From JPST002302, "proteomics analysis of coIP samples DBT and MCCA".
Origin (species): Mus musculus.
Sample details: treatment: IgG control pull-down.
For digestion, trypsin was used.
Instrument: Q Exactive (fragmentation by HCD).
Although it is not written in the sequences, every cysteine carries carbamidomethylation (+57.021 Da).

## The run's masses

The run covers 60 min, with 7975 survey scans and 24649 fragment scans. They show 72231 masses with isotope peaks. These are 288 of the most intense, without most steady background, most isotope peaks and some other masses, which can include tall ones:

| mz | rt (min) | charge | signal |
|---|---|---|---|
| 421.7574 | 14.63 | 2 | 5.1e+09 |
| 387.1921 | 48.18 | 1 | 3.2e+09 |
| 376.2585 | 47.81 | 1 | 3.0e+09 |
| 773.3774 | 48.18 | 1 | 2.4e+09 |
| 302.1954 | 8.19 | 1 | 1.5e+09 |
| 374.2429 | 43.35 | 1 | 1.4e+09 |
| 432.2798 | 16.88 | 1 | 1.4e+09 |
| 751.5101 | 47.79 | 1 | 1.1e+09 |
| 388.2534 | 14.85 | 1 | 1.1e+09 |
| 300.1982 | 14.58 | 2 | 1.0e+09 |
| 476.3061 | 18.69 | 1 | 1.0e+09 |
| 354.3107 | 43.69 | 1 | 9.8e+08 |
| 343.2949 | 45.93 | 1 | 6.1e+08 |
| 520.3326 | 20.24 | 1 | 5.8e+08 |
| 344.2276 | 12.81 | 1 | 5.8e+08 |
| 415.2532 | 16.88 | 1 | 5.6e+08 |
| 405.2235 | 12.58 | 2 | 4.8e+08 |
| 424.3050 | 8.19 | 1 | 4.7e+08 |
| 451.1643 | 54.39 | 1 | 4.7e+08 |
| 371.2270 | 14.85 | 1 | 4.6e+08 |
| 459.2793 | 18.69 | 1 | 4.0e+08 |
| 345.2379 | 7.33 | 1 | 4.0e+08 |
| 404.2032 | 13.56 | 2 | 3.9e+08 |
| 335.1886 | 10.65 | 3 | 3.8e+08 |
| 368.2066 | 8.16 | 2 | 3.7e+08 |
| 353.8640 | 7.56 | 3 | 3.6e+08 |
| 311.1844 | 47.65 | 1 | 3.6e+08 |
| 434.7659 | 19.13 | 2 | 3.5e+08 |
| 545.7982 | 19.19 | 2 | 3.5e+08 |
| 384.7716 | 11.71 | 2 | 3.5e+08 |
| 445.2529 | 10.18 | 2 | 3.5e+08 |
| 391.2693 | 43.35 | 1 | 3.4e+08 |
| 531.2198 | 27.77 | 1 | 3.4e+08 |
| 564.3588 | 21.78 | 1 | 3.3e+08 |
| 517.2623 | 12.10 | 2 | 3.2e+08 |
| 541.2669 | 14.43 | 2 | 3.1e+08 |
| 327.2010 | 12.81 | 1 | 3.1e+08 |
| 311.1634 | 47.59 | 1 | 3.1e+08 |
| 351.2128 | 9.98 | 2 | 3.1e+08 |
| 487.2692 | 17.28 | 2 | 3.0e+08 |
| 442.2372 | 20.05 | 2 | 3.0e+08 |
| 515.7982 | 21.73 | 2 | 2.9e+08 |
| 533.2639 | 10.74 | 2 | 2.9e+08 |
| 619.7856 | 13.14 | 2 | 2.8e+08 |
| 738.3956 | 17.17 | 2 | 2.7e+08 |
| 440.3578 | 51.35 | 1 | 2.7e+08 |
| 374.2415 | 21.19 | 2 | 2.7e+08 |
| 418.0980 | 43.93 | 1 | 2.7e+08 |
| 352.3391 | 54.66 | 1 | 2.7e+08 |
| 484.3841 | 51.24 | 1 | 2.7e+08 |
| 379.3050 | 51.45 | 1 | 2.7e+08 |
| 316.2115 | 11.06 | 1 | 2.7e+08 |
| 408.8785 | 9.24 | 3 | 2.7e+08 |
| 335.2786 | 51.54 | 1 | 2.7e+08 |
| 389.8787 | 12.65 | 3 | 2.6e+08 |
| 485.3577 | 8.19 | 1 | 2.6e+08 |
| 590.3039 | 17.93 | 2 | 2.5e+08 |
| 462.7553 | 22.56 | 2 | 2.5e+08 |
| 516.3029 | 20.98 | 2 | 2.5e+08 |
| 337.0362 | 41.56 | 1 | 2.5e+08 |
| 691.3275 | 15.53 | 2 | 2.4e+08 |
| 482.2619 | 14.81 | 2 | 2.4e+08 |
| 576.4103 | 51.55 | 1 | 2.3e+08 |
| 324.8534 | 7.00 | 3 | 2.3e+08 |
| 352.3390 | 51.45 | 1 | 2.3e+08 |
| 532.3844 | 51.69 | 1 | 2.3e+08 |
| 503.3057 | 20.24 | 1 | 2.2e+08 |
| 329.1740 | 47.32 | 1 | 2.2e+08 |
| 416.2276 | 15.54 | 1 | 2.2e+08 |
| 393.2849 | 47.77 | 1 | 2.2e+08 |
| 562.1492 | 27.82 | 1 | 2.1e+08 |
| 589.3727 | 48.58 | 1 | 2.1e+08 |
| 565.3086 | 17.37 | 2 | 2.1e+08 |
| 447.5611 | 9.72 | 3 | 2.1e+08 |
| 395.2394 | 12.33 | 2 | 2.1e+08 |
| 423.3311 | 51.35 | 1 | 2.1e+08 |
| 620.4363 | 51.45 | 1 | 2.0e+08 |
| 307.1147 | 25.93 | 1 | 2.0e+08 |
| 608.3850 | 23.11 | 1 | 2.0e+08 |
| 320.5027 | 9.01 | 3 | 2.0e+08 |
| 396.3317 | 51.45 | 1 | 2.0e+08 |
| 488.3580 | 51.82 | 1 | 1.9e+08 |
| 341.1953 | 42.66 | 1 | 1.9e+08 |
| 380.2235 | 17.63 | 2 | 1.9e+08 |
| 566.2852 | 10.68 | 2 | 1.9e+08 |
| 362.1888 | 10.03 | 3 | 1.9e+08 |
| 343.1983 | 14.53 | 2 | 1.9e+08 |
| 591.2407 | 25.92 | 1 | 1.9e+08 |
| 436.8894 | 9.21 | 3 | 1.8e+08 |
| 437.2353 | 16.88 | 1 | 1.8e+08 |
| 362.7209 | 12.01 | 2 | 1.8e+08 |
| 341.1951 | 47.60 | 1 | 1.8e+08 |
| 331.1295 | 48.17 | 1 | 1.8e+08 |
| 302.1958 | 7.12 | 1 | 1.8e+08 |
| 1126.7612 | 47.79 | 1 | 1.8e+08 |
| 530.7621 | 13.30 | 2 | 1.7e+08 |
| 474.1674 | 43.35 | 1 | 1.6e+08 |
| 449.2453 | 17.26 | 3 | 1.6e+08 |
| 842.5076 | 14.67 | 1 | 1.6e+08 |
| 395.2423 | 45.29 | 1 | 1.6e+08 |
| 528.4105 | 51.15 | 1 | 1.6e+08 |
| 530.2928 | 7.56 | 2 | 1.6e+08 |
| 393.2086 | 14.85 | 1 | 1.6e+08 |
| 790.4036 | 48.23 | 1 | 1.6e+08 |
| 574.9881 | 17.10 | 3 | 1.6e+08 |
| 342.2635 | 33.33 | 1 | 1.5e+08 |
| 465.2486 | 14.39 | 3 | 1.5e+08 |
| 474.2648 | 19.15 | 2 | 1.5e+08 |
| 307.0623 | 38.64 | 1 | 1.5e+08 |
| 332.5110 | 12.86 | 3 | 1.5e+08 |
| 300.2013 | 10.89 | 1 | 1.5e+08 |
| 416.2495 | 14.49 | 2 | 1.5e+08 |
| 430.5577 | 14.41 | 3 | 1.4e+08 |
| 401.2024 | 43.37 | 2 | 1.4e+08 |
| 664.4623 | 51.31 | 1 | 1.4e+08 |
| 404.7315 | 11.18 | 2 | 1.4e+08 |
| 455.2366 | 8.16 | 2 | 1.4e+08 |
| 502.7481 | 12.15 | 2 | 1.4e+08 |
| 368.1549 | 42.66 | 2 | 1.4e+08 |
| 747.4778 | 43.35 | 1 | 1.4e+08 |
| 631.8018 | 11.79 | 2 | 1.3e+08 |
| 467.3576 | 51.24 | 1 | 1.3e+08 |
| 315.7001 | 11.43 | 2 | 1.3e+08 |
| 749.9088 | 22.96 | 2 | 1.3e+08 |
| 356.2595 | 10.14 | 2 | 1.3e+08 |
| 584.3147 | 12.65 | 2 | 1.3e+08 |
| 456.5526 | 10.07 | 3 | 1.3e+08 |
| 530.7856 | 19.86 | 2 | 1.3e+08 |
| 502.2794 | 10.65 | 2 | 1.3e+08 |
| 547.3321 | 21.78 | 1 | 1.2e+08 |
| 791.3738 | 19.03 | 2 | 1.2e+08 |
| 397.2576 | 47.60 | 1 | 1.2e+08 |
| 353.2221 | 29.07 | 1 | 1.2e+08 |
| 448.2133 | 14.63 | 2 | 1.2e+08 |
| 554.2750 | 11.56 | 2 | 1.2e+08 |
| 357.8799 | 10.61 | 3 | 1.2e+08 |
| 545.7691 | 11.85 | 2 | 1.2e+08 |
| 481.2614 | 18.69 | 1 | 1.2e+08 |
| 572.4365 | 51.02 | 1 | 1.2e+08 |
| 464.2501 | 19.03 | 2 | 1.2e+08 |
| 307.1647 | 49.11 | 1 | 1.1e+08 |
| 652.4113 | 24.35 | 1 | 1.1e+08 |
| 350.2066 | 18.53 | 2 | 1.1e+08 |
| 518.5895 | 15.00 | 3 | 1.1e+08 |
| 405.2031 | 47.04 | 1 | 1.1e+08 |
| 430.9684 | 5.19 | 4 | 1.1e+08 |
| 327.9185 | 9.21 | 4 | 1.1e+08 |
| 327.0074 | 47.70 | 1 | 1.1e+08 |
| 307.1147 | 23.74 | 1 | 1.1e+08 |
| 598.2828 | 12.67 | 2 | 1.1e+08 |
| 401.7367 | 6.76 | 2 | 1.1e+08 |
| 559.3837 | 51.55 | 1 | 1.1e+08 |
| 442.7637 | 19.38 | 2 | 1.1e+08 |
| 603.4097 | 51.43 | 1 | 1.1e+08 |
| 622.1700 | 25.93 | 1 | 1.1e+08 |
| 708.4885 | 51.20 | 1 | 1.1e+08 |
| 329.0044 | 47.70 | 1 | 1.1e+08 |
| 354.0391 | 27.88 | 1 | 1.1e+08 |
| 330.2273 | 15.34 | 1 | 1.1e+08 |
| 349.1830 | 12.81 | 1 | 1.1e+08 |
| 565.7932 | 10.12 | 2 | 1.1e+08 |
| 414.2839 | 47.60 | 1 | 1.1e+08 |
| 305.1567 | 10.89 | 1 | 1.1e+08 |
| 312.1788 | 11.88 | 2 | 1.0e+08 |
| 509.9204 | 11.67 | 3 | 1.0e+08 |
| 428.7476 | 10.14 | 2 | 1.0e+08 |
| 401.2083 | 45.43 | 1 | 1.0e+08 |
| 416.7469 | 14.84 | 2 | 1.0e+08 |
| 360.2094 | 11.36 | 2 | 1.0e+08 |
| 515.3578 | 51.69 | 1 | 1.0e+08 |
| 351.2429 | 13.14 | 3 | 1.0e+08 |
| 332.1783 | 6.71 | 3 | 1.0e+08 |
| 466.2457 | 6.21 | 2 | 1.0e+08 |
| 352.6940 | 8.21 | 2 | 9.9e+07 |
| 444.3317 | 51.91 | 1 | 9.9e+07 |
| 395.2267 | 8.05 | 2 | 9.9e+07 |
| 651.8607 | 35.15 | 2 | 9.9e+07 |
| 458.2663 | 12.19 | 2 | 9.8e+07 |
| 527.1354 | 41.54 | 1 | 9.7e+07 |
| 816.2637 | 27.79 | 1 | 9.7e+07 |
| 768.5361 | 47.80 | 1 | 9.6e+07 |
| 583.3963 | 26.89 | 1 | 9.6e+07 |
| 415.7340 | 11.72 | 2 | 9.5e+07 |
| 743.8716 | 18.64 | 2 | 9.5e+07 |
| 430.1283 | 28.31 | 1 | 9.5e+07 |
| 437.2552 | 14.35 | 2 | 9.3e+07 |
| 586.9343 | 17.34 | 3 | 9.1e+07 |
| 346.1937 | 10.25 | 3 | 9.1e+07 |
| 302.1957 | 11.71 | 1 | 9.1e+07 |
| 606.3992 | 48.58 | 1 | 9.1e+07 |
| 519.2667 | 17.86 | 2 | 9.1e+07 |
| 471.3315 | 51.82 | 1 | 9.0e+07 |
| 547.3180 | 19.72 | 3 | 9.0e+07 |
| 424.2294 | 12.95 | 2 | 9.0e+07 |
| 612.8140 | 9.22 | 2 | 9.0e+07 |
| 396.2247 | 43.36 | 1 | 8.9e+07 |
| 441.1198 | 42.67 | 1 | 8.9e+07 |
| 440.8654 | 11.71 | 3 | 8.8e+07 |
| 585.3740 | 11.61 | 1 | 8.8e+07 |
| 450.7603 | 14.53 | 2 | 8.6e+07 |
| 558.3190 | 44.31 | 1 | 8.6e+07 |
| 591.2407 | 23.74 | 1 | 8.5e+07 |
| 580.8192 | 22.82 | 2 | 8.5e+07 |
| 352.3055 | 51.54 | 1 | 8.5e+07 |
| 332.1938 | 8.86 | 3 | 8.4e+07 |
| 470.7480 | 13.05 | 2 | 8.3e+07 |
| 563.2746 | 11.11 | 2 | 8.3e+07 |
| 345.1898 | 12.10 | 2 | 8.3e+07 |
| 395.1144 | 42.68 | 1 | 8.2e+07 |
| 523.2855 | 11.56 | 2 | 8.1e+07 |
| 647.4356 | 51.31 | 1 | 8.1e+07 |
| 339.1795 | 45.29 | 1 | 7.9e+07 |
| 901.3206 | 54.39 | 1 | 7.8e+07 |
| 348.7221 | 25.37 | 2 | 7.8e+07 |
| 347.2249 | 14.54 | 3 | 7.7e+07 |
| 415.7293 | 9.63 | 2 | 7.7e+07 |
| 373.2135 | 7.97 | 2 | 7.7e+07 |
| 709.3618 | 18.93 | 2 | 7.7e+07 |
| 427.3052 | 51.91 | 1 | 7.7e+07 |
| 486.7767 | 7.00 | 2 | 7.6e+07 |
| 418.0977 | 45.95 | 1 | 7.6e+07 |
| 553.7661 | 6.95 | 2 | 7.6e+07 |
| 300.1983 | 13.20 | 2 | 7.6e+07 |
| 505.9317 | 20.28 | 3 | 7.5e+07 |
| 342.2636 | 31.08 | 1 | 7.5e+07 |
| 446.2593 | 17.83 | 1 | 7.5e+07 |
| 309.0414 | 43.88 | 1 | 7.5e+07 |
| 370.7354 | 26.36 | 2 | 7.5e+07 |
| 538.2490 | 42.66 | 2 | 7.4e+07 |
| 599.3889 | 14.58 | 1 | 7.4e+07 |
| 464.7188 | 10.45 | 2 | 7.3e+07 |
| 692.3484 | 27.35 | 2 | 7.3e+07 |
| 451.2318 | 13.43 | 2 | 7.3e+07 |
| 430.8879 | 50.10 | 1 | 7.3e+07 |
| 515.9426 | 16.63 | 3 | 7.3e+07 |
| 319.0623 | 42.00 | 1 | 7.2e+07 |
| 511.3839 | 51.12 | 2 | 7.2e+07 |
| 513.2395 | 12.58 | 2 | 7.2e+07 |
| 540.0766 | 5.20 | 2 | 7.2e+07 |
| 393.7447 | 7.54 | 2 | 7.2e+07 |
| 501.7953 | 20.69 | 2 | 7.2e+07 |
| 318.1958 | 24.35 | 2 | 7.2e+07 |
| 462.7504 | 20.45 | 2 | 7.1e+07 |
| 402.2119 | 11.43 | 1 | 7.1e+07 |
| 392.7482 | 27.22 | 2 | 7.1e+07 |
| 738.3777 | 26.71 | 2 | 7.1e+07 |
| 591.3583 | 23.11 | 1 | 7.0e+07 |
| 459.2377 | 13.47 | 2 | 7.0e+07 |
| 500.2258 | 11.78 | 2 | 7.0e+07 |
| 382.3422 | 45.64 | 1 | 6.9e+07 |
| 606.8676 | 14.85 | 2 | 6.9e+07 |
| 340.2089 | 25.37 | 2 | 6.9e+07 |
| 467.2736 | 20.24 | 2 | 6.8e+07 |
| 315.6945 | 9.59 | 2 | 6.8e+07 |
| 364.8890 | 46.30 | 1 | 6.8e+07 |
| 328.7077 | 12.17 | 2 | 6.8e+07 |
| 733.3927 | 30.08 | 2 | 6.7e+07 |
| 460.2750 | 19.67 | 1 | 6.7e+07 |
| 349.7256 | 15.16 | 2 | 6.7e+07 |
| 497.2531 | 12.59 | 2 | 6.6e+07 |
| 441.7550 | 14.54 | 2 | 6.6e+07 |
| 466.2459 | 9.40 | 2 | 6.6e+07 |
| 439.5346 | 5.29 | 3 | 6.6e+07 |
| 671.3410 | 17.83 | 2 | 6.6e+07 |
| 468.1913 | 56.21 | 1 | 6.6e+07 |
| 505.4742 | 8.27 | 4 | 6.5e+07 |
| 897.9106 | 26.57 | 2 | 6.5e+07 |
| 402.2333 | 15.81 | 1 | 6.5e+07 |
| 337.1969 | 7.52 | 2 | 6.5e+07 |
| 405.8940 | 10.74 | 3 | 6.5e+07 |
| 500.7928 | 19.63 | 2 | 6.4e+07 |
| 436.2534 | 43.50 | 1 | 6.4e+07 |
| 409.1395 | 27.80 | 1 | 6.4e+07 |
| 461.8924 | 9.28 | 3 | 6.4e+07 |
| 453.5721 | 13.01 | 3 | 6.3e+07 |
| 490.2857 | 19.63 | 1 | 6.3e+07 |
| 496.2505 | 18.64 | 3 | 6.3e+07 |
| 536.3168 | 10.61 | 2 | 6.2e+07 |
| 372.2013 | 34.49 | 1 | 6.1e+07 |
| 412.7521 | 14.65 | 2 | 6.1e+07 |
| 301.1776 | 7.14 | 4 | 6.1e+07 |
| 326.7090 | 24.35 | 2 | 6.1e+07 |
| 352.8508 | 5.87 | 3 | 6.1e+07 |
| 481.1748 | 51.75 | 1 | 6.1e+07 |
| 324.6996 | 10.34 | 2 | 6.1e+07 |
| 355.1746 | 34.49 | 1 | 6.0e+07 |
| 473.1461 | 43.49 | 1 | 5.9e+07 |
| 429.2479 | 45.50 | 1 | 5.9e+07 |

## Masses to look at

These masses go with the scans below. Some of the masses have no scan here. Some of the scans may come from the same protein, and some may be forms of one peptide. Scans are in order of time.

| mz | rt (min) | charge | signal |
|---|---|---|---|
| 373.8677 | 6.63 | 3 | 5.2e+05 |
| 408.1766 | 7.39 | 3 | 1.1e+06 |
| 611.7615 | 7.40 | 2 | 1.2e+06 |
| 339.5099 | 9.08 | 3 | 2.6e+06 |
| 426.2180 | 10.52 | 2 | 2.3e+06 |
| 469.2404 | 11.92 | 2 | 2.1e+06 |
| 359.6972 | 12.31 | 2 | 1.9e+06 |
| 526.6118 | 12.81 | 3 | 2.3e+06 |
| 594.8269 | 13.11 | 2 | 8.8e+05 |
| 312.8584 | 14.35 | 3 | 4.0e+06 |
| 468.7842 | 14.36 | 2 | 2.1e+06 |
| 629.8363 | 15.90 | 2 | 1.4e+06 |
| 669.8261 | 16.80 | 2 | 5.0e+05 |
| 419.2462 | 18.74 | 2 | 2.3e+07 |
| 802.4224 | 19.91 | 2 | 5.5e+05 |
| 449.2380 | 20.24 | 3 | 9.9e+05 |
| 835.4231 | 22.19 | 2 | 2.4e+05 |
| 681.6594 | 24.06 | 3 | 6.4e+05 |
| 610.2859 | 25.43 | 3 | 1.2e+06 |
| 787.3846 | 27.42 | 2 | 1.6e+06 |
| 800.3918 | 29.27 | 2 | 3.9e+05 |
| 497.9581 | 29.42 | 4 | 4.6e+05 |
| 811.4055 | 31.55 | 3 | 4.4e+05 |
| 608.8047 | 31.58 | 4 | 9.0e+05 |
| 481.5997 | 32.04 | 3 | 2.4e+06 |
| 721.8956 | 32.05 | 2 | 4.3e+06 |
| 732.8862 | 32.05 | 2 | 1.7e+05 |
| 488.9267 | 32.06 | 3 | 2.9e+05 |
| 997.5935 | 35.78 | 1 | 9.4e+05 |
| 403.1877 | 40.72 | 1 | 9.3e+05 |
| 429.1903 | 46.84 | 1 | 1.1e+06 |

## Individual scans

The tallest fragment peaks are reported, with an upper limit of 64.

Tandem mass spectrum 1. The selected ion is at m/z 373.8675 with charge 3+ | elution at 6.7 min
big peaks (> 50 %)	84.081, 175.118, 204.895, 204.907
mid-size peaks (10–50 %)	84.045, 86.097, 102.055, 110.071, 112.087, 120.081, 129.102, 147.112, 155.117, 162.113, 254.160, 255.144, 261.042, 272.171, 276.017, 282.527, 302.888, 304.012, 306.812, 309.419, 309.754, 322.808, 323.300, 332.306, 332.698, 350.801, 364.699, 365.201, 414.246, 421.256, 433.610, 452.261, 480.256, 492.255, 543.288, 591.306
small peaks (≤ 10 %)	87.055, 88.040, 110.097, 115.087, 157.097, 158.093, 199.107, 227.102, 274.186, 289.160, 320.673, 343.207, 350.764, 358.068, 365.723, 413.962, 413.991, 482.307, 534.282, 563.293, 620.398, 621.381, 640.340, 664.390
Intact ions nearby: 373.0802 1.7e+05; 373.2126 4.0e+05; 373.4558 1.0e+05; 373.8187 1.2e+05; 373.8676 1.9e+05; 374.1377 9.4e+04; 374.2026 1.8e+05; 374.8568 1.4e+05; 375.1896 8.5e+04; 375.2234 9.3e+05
Matched peaks:
ion	m/z
y(1)	175.12
y(2)	272.17
y(3)	343.21
y(4)	414.25
y(5)	543.29
y(6)	640.34
y(6) 2+	320.67
b(2)	254.16
b(4)	480.26
b(5) 2+	289.16
y(1)-NH3	158.09
y(2)-NH3	255.14
a(4)	452.26
immonium E-H2O	84.05
immonium E	102.06
immonium R-NH3	112.09
Candidate: RPPEPEAAPR (0.99)
Protein: Fibulin-2 (Fbln2, P37889)

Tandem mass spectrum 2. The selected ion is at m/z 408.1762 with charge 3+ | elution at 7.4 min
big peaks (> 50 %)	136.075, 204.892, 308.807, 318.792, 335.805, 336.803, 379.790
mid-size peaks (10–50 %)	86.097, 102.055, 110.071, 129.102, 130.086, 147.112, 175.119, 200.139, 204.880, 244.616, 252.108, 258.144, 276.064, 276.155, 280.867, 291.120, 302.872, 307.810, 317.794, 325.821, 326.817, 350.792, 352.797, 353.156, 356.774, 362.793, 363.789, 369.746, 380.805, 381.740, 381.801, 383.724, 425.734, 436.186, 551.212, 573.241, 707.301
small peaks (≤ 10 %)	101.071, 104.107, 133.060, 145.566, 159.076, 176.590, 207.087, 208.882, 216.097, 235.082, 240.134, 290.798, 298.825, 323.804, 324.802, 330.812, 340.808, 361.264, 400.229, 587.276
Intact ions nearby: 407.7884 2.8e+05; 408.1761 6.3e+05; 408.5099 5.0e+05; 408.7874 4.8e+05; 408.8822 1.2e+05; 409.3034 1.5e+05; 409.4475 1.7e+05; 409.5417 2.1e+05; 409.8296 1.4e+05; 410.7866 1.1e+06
Matched peaks:
ion	m/z
y(1)	147.11
y(2)	276.16
y(3)	436.19
y(4)	551.21
y(6)	707.30
b(2)	252.11
b(3)	353.16
b(5)	573.24
y(1)-H2O	129.10
y(1)-NH3	130.09
y(2)-H2O	258.14
b(2)-NH3	235.08
immonium E	102.06
immonium H	110.07
immonium Y	136.08
Candidate: HNTYGVDCEK (0.99)
Protein: Laminin subunit gamma-1 (Lamc1, P02468)

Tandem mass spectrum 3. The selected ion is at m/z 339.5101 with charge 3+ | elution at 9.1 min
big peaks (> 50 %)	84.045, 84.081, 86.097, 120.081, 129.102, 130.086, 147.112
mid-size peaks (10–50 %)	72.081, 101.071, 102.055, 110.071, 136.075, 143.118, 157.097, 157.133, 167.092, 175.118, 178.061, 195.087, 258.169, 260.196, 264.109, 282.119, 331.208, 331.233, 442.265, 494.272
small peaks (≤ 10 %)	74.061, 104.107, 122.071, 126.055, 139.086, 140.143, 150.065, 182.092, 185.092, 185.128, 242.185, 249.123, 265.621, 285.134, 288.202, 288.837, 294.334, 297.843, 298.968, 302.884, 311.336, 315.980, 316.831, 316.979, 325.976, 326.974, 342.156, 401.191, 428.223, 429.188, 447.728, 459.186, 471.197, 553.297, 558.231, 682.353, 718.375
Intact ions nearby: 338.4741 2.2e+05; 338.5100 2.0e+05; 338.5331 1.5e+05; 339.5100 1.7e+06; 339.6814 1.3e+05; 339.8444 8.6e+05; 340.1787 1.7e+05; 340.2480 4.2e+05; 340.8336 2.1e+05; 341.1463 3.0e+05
Matched peaks:
ion	m/z
y(1)	147.11
y(1) 2+	74.06
y(2)	260.20
y(3)	331.23
b(3)	282.12
b(4)	429.19
b(5)	558.23
y(1)-H2O	129.10
y(1)-NH3	130.09
y(2)-H2O	242.19
y(4)-NH3	442.27
y(6)-NH3	718.38
y(7)-NH3 2+	428.22
b(3)-H2O	264.11
a(4)	401.19
internal AI-CO	157.13
internal GH-CO	167.09
internal AI	185.13
internal GH	195.09
internal HF	285.13
internal GHF	342.16
internal GHFE	471.20
immonium E-H2O	84.05
immonium K-NH3	84.08
immonium L/I	86.10
immonium Q	101.07
immonium E	102.06
immonium H	110.07
immonium F	120.08
Candidate: SGHFEQAIK (0.99)
Protein: Spectrin beta chain, non-erythrocytic 1 (Sptbn1, Q62261)

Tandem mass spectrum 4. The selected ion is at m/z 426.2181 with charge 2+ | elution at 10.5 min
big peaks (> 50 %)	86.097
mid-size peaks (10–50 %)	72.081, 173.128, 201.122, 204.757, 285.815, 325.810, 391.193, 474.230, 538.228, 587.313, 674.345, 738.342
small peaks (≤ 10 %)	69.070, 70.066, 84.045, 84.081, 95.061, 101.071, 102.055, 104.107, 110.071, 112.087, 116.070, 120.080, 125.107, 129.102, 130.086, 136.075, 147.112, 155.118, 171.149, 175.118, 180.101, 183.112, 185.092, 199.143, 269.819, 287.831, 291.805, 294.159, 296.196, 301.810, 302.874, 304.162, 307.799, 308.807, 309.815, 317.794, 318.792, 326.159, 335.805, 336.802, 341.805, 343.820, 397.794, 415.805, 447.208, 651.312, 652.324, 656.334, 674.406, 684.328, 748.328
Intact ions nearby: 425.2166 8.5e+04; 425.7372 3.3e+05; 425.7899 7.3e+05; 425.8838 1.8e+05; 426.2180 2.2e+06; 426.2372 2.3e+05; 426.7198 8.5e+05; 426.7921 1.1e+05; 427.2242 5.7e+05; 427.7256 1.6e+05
Matched peaks:
ion	m/z
y(1)	175.12
y(2)	304.16
y(3)	391.19
y(4)	538.23
y(5)	651.31
y(5) 2+	326.16
y(6)	738.34
b(2)	201.12
y(4)-CH4SO	474.23
y(5)-CH4SO	587.31
y(5)-CH4SO 2+	294.16
y(6)-CH4SO	674.35
b(2)-H2O	183.11
b(3)-H2O	296.20
a(2)	173.13
immonium E-H2O	84.05
immonium L/I	86.10
immonium E	102.06
immonium R-NH3	112.09
Candidate: LSIM[Oxidation]SER (0.99)
Protein: Leucine-rich PPR motif-containing protein, mitochondrial (Lrpprc, Q6PB66)

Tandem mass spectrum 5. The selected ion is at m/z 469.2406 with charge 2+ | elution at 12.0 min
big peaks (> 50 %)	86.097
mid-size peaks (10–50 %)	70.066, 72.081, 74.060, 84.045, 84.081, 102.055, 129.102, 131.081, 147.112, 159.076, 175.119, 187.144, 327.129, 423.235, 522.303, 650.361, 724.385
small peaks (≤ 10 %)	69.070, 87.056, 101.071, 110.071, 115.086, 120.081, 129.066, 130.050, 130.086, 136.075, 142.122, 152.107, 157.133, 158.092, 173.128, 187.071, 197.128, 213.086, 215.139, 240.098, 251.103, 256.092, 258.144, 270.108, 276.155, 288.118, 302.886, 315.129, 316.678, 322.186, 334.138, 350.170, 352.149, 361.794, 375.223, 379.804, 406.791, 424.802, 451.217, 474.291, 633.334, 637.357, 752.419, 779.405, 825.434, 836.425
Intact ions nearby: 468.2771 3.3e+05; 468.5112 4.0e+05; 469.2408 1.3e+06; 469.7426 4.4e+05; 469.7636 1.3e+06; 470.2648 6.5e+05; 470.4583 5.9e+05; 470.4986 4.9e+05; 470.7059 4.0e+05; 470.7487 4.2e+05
Matched peaks:
ion	m/z
y(1)	175.12
y(2)	322.19
y(3)	423.24
y(4)	522.30
y(5)	650.36
y(6)	779.41
y(7)	836.43
b(2)	159.08
b(3)	288.12
y(1)-NH3	158.09
y(5)-NH3	633.33
y(5)-H2O 2+	316.68
b(3)-H2O	270.11
a(1)	74.06
a(2)	131.08
internal GEQ	315.13
immonium V	72.08
immonium E-H2O	84.05
immonium Q	101.07
immonium E	102.06
immonium F	120.08
Candidate: TGEQVTFR (0.99)
Protein: Complement factor H (Cfh, P06909)

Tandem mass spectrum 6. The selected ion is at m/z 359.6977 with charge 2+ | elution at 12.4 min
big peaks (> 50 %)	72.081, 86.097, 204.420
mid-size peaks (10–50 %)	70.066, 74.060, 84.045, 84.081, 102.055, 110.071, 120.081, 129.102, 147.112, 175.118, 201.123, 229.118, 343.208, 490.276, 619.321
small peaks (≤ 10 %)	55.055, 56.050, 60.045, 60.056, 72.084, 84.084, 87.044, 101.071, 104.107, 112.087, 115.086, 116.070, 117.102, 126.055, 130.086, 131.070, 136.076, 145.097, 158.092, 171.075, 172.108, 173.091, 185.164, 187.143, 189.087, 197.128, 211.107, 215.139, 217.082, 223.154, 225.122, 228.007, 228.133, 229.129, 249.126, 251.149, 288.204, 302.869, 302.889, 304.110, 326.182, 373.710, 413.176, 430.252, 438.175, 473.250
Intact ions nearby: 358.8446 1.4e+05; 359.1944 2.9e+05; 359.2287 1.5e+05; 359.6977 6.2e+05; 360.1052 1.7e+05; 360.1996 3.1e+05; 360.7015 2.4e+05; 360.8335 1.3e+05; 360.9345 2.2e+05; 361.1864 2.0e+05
Matched peaks: nothing assigned
Candidate: no confident match

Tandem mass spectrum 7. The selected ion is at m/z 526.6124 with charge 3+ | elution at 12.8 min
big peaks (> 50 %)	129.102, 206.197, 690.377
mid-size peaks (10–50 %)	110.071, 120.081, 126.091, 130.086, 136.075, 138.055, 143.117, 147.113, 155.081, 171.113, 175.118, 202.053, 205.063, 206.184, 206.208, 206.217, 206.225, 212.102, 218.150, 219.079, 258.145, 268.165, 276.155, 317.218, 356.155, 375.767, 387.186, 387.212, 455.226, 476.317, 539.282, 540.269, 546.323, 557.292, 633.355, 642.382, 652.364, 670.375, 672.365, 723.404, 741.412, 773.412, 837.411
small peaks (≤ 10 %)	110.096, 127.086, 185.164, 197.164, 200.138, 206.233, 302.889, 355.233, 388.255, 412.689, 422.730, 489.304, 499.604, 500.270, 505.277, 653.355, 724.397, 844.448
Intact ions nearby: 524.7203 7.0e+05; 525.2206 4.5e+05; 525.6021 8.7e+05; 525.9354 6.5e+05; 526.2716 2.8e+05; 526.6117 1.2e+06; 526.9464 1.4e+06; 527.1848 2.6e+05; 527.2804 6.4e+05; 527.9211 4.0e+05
Matched peaks:
ion	m/z
y(1)	147.11
y(2)	218.15
y(3)	317.22
y(4)	388.26
y(5)	489.30
y(6)	546.32
y(7)	633.36
y(8)	690.38
y(9)	837.41
b(1)	171.11
b(2)	258.15
b(3)	387.19
b(4)	500.27
b(5)	557.29
b(6)	670.38
b(7)	741.41
y(1)-H2O	129.10
y(1)-NH3	130.09
y(2)-H2O	200.14
y(8)-H2O	672.37
y(9)-CH4SO	773.41
y(10)-CH4SO	844.45
b(5)-H2O	539.28
b(5)-NH3	540.27
b(6)-H2O	652.36
b(6)-NH3	653.36
b(7)-H2O	723.40
a(1)	143.12
a(6)	642.38
parent-CH4SO 3+	505.28
internal M[Oxidation]G	205.06
internal AM[Oxidation]	219.08
internal IGIA	355.23
Candidate: [Acetyl]-KSEIGIAM[Oxidation]GSGTAVAK (0.90)
Protein: Sarcoplasmic/endoplasmic reticulum calcium ATPase 2 (Atp2a2, O55143)

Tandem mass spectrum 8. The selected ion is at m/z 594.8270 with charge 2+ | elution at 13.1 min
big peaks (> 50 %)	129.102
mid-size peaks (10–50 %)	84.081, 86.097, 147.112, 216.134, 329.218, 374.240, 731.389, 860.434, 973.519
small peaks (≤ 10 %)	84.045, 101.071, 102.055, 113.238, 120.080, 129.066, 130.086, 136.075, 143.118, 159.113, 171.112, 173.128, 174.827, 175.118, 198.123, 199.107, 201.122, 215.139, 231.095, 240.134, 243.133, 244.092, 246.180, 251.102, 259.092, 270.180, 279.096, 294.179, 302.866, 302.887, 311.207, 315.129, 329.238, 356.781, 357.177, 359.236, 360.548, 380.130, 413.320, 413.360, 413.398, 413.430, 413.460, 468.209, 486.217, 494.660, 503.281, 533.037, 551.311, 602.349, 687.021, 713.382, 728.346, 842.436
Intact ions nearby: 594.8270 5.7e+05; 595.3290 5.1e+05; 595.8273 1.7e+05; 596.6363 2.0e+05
Matched peaks:
ion	m/z
y(1)	147.11
y(4)	503.28
y(6)	731.39
y(7)	860.43
y(8)	973.52
b(2)	216.13
b(3)	329.22
y(1)-H2O	129.10
y(1)-NH3	130.09
y(6)-H2O	713.38
b(2)-H2O	198.12
b(2)-NH3	199.11
b(3)-H2O	311.21
internal LNE	357.18
immonium E-H2O	84.05
immonium K-NH3	84.08
immonium L/I	86.10
immonium E	102.06
Candidate: KSLEDLLNEK (0.75); alternatively SKLEDLLNEK (0.25)
Two adjacent residues could be the other way round.
Protein: Microtubule-associated tumor suppressor 1 homolog (Mtus1, Q5HZI1), if the peptide is right

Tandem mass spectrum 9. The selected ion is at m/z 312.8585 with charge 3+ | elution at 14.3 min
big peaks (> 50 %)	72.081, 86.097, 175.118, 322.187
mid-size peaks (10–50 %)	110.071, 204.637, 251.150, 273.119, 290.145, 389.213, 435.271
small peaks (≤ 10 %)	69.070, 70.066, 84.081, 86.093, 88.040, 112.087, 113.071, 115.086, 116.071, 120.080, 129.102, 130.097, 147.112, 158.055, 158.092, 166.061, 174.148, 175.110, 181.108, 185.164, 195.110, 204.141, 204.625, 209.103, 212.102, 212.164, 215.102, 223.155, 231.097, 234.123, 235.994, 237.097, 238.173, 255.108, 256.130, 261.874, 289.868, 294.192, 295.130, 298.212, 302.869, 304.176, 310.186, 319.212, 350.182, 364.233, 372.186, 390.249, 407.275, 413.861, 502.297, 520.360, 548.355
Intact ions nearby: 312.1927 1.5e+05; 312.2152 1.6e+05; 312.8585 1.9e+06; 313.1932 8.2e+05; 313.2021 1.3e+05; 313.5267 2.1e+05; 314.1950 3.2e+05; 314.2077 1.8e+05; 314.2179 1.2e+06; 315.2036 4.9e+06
Matched peaks:
ion	m/z
y(1)	175.12
y(2)	290.15
y(3)	389.21
y(3) 2+	195.11
y(4)	502.30
b(2)	251.15
b(3)	322.19
b(4)	435.27
b(5)	548.36
y(1)-NH3	158.09
y(2)-NH3	273.12
y(3)-NH3	372.19
b(3)-H2O	304.18
a(2)	223.16
a(3)	294.19
a(4)	407.28
a(5)	520.36
internal HA-CO	181.11
internal HA	209.10
internal VD	215.10
internal ALL	298.21
immonium V	72.08
immonium L/I	86.10
immonium D	88.04
immonium H	110.07
immonium R-NH3	112.09
Candidate: IHALLVDR (0.99)
Protein: Sarcalumenin (Srl, Q7TQ48)

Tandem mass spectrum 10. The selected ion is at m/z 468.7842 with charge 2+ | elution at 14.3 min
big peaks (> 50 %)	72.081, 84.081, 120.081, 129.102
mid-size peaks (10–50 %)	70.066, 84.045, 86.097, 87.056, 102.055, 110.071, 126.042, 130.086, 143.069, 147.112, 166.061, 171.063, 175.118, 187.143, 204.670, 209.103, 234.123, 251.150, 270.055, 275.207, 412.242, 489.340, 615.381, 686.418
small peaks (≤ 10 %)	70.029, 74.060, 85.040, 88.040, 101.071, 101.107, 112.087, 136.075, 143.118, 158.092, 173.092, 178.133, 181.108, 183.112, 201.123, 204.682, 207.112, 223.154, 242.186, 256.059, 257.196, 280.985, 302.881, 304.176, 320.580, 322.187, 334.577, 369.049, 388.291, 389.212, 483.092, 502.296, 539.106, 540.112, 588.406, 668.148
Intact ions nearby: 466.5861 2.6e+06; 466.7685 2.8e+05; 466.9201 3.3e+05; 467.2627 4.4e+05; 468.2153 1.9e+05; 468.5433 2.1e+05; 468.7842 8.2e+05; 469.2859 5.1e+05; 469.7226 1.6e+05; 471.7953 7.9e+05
The same neutral mass as scan 9, in a different charge state and at about the same time. The peaks in common include that scan's b(2), b(3), y(1), y(3) and y(4).
Matched peaks:
ion	m/z
y(1)	175.12
y(3)	389.21
y(4)	502.30
y(5)	615.38
y(6)	686.42
y(7) 2+	412.24
b(2)	251.15
b(3)	322.19
y(1)-NH3	158.09
b(3)-H2O	304.18
a(2)	223.15
immonium V	72.08
immonium L/I	86.10
immonium D	88.04
immonium H	110.07
immonium R-NH3	112.09
Candidate: IHALLVDR (0.99)
Protein: Sarcalumenin (Srl, Q7TQ48)

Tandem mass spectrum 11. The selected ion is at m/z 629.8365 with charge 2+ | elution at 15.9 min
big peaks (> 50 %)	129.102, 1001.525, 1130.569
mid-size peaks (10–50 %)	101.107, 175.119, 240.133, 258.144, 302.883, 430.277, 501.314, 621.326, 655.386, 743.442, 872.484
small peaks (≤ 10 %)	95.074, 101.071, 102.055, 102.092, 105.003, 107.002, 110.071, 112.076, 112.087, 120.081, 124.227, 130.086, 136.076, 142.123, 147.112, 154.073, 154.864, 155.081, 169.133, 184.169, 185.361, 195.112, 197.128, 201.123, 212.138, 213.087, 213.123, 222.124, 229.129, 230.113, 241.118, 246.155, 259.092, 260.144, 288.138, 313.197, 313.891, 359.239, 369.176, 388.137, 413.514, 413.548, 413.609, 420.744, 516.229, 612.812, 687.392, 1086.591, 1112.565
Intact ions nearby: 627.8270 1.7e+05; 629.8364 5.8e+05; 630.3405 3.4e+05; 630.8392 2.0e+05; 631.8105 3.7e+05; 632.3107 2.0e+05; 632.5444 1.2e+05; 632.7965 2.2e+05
Matched peaks:
ion	m/z
y(1)	147.11
y(6)	743.44
y(7)	872.48
y(8)	1001.53
y(9)	1130.57
b(2)	258.14
b(4)	516.23
b(9)	1112.57
y(1)-H2O	129.10
y(1)-NH3	130.09
b(2)-H2O	240.13
b(2)-NH3	241.12
b(3)-H2O	369.18
a(1)	101.11
parent-NH3 2+	621.33
immonium Q	101.07
immonium E	102.06
immonium R-NH3	112.09
Candidate: KEEELAQQRK (0.60); alternatively other (0.40)
Protein: Periplakin (Ppl, Q9R269), if the peptide is right

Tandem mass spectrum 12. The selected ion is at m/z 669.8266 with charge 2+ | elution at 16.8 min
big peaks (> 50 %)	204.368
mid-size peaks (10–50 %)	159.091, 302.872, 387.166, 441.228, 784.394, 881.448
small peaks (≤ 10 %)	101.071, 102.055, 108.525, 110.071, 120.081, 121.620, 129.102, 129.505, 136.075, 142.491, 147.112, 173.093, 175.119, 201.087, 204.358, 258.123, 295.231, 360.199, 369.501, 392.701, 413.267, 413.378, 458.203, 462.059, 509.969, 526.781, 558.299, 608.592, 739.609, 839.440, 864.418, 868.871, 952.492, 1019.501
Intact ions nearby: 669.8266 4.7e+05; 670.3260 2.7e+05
Matched peaks:
ion	m/z
y(1)	175.12
y(6)	558.30
y(8)	784.39
y(8) 2+	392.70
y(9)	881.45
y(9) 2+	441.23
y(10)	952.49
b(2)	201.09
b(3)	387.17
b(4)	458.20
y(9)-NH3	864.42
a(2)	173.09
internal WA	258.12
immonium E	102.06
immonium W	159.09
Candidate: AEWAPPESAAGPR (0.99)
Protein: Xaa-Arg dipeptidase (Pm20d2, A3KG59)

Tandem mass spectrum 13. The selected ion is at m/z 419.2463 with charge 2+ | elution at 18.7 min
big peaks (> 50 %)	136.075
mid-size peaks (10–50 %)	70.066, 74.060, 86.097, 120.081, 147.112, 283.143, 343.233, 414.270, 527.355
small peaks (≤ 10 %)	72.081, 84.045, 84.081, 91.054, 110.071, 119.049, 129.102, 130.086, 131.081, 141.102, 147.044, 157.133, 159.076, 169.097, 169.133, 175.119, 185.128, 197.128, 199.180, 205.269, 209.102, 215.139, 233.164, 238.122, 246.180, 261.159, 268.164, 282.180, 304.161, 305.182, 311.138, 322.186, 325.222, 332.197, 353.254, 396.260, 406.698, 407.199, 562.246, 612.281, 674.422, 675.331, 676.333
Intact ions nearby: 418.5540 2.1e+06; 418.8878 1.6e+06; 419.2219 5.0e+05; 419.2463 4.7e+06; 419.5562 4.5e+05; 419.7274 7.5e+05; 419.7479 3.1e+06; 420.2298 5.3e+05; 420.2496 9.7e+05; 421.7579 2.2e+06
Matched peaks:
ion	m/z
y(1)	147.11
y(2)	246.18
y(3)	343.23
y(4)	414.27
y(5)	527.36
y(6)	674.42
b(2)	311.14
y(1)-H2O	129.10
y(1)-NH3	130.09
y(3)-H2O	325.22
y(4)-H2O	396.26
a(2)	283.14
internal AP-CO	141.10
internal IA-CO	157.13
internal AP	169.10
internal PV-CO	169.13
internal IA	185.13
internal PV	197.13
internal FI-CO	233.16
internal FI	261.16
internal APV	268.16
internal IAP	282.18
internal FIA	332.20
immonium P	70.07
immonium V	72.08
immonium K-NH3	84.08
immonium L/I	86.10
immonium F	120.08
immonium Y	136.08
Candidate: YFIAPVK (0.99)
Protein: Laminin subunit gamma-1 (Lamc1, P02468)

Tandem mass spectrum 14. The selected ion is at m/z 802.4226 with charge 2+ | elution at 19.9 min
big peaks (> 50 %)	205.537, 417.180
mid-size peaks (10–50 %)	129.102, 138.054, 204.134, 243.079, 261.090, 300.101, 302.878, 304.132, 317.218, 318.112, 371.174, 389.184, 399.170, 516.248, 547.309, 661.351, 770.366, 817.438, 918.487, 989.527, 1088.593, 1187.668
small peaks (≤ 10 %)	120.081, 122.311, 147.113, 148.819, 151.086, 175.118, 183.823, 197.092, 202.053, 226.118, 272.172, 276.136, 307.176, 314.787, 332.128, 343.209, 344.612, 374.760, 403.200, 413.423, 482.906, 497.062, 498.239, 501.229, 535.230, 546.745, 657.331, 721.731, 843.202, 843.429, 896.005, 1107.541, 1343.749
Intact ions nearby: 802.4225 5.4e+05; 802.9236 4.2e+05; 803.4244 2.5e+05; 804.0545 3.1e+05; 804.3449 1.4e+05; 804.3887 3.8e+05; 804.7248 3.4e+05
Matched peaks:
ion	m/z
y(1)	147.11
y(2)	204.13
y(3)	317.22
y(5)	547.31
y(6)	661.35
y(8)	817.44
y(9)	918.49
y(10)	989.53
y(11)	1088.59
y(12)	1187.67
y(14)	1343.75
b(2)	261.09
b(3)	318.11
b(4)	417.18
b(5)	516.25
y(1)-H2O	129.10
b(2)-CH4SO	197.09
b(2)-H2O	243.08
b(3)-H2O	300.10
b(4)-H2O	399.17
b(5)-H2O	498.24
a(4)	389.18
internal M[Oxidation]GV	304.13
internal M[Oxidation]GVV	403.20
Candidate: [Acetyl]-AM[Oxidation]GVVVATGVNTEIGK (0.65); alternatively other (0.35)
Protein: Sarcoplasmic/endoplasmic reticulum calcium ATPase 2 (Atp2a2, O55143), if the peptide is right

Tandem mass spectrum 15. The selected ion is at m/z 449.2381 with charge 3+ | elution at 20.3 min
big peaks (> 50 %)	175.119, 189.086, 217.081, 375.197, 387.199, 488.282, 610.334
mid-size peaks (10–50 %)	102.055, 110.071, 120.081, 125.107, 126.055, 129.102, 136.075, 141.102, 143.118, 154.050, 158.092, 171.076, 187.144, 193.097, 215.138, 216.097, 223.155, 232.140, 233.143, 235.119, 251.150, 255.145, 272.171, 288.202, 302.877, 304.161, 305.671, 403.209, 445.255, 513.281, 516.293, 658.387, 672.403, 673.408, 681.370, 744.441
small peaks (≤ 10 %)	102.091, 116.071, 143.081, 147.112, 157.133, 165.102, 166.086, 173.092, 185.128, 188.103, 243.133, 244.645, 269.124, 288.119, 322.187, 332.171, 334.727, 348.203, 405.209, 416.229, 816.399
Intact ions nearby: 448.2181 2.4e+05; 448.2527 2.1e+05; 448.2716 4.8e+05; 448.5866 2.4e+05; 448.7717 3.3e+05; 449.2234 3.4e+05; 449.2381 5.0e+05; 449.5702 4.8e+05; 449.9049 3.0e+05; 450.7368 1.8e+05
Matched peaks:
ion	m/z
y(1)	175.12
y(2)	304.16
y(3)	375.20
y(3) 2+	188.10
y(4)	488.28
y(4) 2+	244.65
y(6)	658.39
b(2)	216.10
y(1)-NH3	158.09
internal ETG	288.12
immonium E	102.06
Candidate: NTIEETGILAER (0.99)
Protein: Laminin subunit gamma-1 (Lamc1, P02468)

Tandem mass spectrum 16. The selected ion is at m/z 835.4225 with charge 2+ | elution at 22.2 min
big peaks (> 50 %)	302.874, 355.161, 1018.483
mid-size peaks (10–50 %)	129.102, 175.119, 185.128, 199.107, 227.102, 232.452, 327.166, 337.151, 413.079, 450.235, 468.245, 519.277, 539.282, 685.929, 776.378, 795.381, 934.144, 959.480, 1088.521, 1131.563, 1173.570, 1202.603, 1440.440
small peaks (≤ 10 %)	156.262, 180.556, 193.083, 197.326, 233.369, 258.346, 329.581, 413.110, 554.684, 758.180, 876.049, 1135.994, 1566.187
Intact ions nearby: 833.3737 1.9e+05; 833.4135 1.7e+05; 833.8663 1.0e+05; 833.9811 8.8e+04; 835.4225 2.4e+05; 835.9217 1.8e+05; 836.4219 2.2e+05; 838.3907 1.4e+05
Matched peaks:
ion	m/z
y(5)	519.28
y(8)	776.38
y(11)	1018.48
y(12)	1131.56
y(13)	1202.60
b(2)	227.10
b(3)	355.16
b(4)	468.25
b(5)	539.28
y(1)-H2O	129.10
b(3)-H2O	337.15
b(4)-H2O	450.24
a(2)	199.11
a(3)	327.17
internal LA	185.13
Candidate: [Delta:H(2)C(2)]-EAQLALGNAAADATEAK (0.40); alternatively other (0.60)
Protein: Laminin subunit gamma-1 (Lamc1, P02468), if the peptide is right

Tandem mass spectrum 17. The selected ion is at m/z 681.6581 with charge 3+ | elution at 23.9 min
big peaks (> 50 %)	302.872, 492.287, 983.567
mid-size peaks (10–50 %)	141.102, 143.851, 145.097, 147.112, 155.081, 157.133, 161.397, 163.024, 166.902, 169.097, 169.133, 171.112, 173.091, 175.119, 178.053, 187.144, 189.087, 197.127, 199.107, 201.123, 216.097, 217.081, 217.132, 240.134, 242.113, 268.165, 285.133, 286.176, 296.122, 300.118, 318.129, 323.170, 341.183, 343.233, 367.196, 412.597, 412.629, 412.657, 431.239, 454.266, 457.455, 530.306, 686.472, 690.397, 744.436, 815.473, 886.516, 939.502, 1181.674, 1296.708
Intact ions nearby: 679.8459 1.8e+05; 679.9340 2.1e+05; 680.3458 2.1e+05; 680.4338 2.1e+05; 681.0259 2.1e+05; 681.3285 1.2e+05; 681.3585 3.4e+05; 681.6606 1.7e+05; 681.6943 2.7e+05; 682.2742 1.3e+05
Matched peaks: nothing assigned
Candidate: unknown

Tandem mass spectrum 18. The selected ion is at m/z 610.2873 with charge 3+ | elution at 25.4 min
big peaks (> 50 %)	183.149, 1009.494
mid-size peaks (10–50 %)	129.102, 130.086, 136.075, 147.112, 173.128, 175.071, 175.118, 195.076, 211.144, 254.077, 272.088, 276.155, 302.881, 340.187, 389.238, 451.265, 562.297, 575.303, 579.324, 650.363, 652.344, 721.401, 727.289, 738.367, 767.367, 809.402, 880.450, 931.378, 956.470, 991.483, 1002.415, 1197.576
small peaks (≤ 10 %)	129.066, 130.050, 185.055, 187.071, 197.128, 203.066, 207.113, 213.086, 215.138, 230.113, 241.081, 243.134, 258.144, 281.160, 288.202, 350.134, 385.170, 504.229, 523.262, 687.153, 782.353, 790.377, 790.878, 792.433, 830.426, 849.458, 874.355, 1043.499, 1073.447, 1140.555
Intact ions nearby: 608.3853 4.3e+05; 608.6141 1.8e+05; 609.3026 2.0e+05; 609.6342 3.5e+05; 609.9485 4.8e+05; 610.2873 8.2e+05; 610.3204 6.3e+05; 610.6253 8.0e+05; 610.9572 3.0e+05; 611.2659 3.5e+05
Matched peaks:
ion	m/z
y(1)	147.11
y(2)	276.16
y(3)	389.24
y(5)	575.30
y(6)	738.37
y(7)	809.40
y(8)	956.47
y(9)	1043.50
y(10)	1140.56
y(11)	1197.58
b(2)	203.07
b(5)	504.23
y(1)-H2O	129.10
y(1)-NH3	130.09
y(2)-H2O	258.14
b(2)-H2O	185.06
b(3)-H2O	272.09
b(4)-H2O	385.17
a(2)	175.07
internal YGE	350.13
immonium Y	136.08
Candidate: DSSITQGPSFAYGELEK (0.90)
Protein: Myosin-11 (Myh11, A0A338P6K2)

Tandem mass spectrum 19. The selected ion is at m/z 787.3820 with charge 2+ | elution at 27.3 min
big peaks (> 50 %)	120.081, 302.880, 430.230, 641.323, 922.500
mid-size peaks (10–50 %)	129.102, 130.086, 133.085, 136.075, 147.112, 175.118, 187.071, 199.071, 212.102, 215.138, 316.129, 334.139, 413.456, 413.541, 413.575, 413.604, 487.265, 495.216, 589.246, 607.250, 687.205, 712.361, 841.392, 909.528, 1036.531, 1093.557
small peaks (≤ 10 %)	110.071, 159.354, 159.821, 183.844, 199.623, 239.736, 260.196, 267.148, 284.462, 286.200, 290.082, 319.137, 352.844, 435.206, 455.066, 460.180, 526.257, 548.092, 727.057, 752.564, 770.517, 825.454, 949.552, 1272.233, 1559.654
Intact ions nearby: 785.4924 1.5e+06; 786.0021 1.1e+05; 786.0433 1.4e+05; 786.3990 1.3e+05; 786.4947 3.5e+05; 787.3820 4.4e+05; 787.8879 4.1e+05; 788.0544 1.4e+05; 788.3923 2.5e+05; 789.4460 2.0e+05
Matched peaks:
ion	m/z
y(1)	147.11
y(4)	430.23
y(6)	641.32
y(7)	712.36
y(8)	825.45
y(9)	922.50
y(10)	1036.53
y(11)	1093.56
b(2)	187.07
b(3)	334.14
y(1)-H2O	129.10
y(1)-NH3	130.09
y(5)-H2O	526.26
b(3)-H2O	316.13
internal NP	212.10
internal FGN	319.14
internal PNPAD	495.22
immonium F	120.08
Candidate: EGFFGNPLAPNPADK (0.99)
Protein: Laminin subunit gamma-1 (Lamc1, P02468)

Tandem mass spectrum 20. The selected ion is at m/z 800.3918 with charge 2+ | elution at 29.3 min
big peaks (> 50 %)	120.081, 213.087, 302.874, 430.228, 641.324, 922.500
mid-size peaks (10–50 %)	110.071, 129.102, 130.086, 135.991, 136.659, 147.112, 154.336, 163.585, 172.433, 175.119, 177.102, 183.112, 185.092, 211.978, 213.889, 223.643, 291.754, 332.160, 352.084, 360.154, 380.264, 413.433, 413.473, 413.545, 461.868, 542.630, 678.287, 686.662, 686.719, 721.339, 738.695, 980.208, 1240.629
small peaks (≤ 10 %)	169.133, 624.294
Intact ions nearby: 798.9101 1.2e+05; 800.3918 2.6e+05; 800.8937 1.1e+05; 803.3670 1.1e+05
Matched peaks:
ion	m/z
y(1)	147.11
y(4)	430.23
y(6)	641.32
y(9)	922.50
y(12)	1240.63
b(2)	213.09
b(3)	360.15
b(6)	678.29
y(1)-H2O	129.10
y(1)-NH3	130.09
y(6)-NH3	624.29
a(2)	185.09
a(3)	332.16
immonium F	120.08
Candidate: [Delta:H(2)C(2)]-EGFFGNPLAPNPADK (0.40); alternatively other (0.60)
Protein: Laminin subunit gamma-1 (Lamc1, P02468), if the peptide is right

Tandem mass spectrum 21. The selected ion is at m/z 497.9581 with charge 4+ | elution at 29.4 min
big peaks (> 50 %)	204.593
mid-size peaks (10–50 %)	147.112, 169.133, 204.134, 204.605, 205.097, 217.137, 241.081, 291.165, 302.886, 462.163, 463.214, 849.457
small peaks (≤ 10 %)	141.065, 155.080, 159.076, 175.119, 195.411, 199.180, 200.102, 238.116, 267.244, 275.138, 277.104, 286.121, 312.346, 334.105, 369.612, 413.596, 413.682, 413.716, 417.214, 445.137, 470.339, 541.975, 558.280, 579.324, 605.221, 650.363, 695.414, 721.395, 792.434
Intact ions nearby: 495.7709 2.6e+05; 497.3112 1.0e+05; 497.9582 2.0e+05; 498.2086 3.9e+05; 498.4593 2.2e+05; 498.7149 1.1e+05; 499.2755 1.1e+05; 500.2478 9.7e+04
Matched peaks: nothing assigned
Candidate: not identified

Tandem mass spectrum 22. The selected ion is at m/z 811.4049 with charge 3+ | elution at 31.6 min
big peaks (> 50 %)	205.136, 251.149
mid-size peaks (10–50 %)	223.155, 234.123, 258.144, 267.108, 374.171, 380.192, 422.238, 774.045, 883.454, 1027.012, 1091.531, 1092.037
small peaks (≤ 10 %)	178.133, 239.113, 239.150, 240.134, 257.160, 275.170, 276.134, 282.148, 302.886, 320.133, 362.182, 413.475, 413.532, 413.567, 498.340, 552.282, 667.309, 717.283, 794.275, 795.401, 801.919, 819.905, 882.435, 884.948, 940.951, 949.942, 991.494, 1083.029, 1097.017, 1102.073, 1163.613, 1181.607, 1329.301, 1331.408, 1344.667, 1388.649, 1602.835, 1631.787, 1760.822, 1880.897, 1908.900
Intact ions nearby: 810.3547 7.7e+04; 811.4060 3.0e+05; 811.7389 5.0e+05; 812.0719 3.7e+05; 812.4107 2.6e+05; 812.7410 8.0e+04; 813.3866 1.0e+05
Matched peaks:
ion	m/z
y(2)	275.17
y(3)	422.24
y(6)	795.40
y(7)	882.44
y(10)	1163.61
y(13)	1602.84
y(13) 2+	801.92
y(14) 2+	883.45
y(16) 2+	991.49
y(17) 2+	1027.01
y(18) 2+	1091.53
b(2)	251.15
b(3)	380.19
b(5)	552.28
b(6)	667.31
y(2)-H2O	257.16
y(2)-NH3	258.14
y(18)-NH3 2+	1083.03
b(3)-H2O	362.18
a(2)	223.16
internal HE-CO	239.11
internal HE	267.11
internal FQ	276.13
internal PFE	374.17
y(18) 2+ isotope	1092.04
Candidate: LHEATDYPWRPALSPFEFQK (0.99)
Protein: Laminin subunit gamma-1 (Lamc1, P02468)

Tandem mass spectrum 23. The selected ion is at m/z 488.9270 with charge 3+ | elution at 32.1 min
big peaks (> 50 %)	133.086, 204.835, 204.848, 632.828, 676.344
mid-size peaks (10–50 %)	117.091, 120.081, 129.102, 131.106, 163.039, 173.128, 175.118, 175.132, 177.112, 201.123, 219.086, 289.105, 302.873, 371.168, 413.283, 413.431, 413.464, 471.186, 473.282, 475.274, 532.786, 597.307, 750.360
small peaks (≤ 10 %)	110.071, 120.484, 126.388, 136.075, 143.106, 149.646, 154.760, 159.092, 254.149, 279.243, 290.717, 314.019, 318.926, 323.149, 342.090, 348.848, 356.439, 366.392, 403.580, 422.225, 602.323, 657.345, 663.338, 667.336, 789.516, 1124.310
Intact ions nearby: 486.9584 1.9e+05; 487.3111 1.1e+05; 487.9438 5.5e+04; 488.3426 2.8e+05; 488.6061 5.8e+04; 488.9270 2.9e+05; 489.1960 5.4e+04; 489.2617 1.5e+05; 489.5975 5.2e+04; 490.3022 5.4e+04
Matched peaks:
ion	m/z
y(1)	175.12
y(5)	473.28
y(6)	602.32
y(10) 2+	532.79
y(11) 2+	597.31
y(12) 2+	632.83
y(13) 2+	676.34
b(2)	201.12
b(7)	750.36
y(13)-H2O 2+	667.34
b(3)-H2O	254.15
a(2)	173.13
Candidate: LSAEDLVLEGAGLR, carrying a sodium ion in place of a proton (+21.982 Da) at an undetermined site (0.90)
Protein: Laminin subunit gamma-1 (Lamc1, P02468)

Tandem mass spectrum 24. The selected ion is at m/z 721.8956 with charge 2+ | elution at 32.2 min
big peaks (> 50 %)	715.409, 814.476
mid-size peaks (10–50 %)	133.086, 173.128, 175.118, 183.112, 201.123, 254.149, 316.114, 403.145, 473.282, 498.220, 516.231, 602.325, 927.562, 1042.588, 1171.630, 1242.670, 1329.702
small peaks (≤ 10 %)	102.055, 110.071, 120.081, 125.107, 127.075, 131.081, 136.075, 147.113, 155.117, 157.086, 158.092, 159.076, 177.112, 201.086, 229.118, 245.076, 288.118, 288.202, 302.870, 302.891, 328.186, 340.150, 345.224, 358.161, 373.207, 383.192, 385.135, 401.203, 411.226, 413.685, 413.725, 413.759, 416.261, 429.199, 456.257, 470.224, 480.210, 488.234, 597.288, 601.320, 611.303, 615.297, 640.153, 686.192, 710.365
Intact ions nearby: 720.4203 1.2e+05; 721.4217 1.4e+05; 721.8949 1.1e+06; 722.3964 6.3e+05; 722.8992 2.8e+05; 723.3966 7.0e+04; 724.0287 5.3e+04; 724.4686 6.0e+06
Compared with scan 23, the neutral mass is about 21.98 Da lighter. Recurring here: scan 23's b(2), y(1), y(5) and y(6).
Matched peaks:
ion	m/z
y(1)	175.12
y(2)	288.20
y(3)	345.22
y(4)	416.26
y(5)	473.28
y(6)	602.33
y(7)	715.41
y(8)	814.48
y(9)	927.56
y(10)	1042.59
y(11)	1171.63
y(12)	1242.67
y(13)	1329.70
b(2)	201.12
b(4)	401.20
b(5)	516.23
y(1)-NH3	158.09
y(5)-NH3	456.26
b(2)-H2O	183.11
b(3)-H2O	254.15
b(4)-H2O	383.19
b(5)-H2O	498.22
b(6)-H2O	611.30
b(7)-H2O	710.37
a(2)	173.13
a(4)	373.21
a(5)	488.23
internal SA-CO	131.08
internal SA	159.08
internal AE	201.09
internal DL	229.12
internal ED	245.08
internal SAE	288.12
internal AED	316.11
internal DLV	328.19
internal EDL-H2O	340.15
internal EDL	358.16
internal SAED	403.15
internal AEDL	429.20
immonium E	102.06
Candidate: LSAEDLVLEGAGLR (0.99)
Protein: Laminin subunit gamma-1 (Lamc1, P02468)

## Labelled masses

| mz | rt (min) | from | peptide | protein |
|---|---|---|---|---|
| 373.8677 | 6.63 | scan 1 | RPPEPEAAPR | Fbln2 |
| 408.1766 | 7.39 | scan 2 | HNTYGVDCEK | Lamc1 |
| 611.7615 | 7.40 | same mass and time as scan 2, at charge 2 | HNTYGVDCEK | Lamc1 |
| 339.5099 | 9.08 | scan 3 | SGHFEQAIK | Sptbn1 |
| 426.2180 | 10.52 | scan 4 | LSIM[Oxidation]SER | Lrpprc |
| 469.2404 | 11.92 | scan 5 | TGEQVTFR | Cfh |
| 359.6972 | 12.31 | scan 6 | unknown | - |
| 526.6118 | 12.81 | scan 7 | [Acetyl]-KSEIGIAM[Oxidation]GSGTAVAK | Atp2a2 |
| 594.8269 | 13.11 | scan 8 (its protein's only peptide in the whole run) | KSLEDLLNEK (uncertain) | Mtus1, if the peptide is right (rests on one peptide) |
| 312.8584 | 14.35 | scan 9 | IHALLVDR | Srl |
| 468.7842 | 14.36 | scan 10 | IHALLVDR | Srl |
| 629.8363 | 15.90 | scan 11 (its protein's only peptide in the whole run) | KEEELAQQRK (uncertain) | Ppl, if the peptide is right (rests on one peptide) |
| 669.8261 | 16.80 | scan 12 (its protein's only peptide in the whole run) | AEWAPPESAAGPR | Pm20d2 (rests on one peptide) |
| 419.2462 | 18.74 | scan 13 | YFIAPVK | Lamc1 |
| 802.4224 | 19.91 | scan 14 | [Acetyl]-AM[Oxidation]GVVVATGVNTEIGK (uncertain) | Atp2a2, if the peptide is right |
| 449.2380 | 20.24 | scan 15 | NTIEETGILAER | Lamc1 |
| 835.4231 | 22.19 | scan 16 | [Delta:H(2)C(2)]-EAQLALGNAAADATEAK (only a guess) | Lamc1, if the peptide is right |
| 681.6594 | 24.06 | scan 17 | unknown | - |
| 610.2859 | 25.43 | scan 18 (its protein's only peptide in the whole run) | DSSITQGPSFAYGELEK | Myh11 (rests on one peptide) |
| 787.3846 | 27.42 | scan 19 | EGFFGNPLAPNPADK | Lamc1 |
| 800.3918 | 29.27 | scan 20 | [Delta:H(2)C(2)]-EGFFGNPLAPNPADK (only a guess) | Lamc1, if the peptide is right |
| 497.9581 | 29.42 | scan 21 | unknown | - |
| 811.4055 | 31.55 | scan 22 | LHEATDYPWRPALSPFEFQK | Lamc1 |
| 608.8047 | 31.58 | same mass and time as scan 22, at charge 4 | LHEATDYPWRPALSPFEFQK | Lamc1 |
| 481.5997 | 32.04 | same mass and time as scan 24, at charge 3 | LSAEDLVLEGAGLR | Lamc1 |
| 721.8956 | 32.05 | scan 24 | LSAEDLVLEGAGLR | Lamc1 |
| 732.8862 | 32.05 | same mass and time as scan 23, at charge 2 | LSAEDLVLEGAGLR + a sodium ion in place of a proton (+21.982 Da) (site open) | Lamc1 |
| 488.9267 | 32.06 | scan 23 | LSAEDLVLEGAGLR with a sodium ion in place of a proton (+21.982 Da) (unlocalised) | Lamc1 |
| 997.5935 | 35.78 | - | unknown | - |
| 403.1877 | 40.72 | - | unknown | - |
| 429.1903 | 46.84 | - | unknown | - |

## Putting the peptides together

- Scans 2, 13, 15, 19, 22, 23 and 24: 6 peptides of Laminin subunit gamma-1 (Lamc1, P02468). These scans cover residues 307-316, 556-562, 588-601, 625-644, 864-878 and 1120-1131 of its 1607 residues. Scans 16 and 20 may belong here too.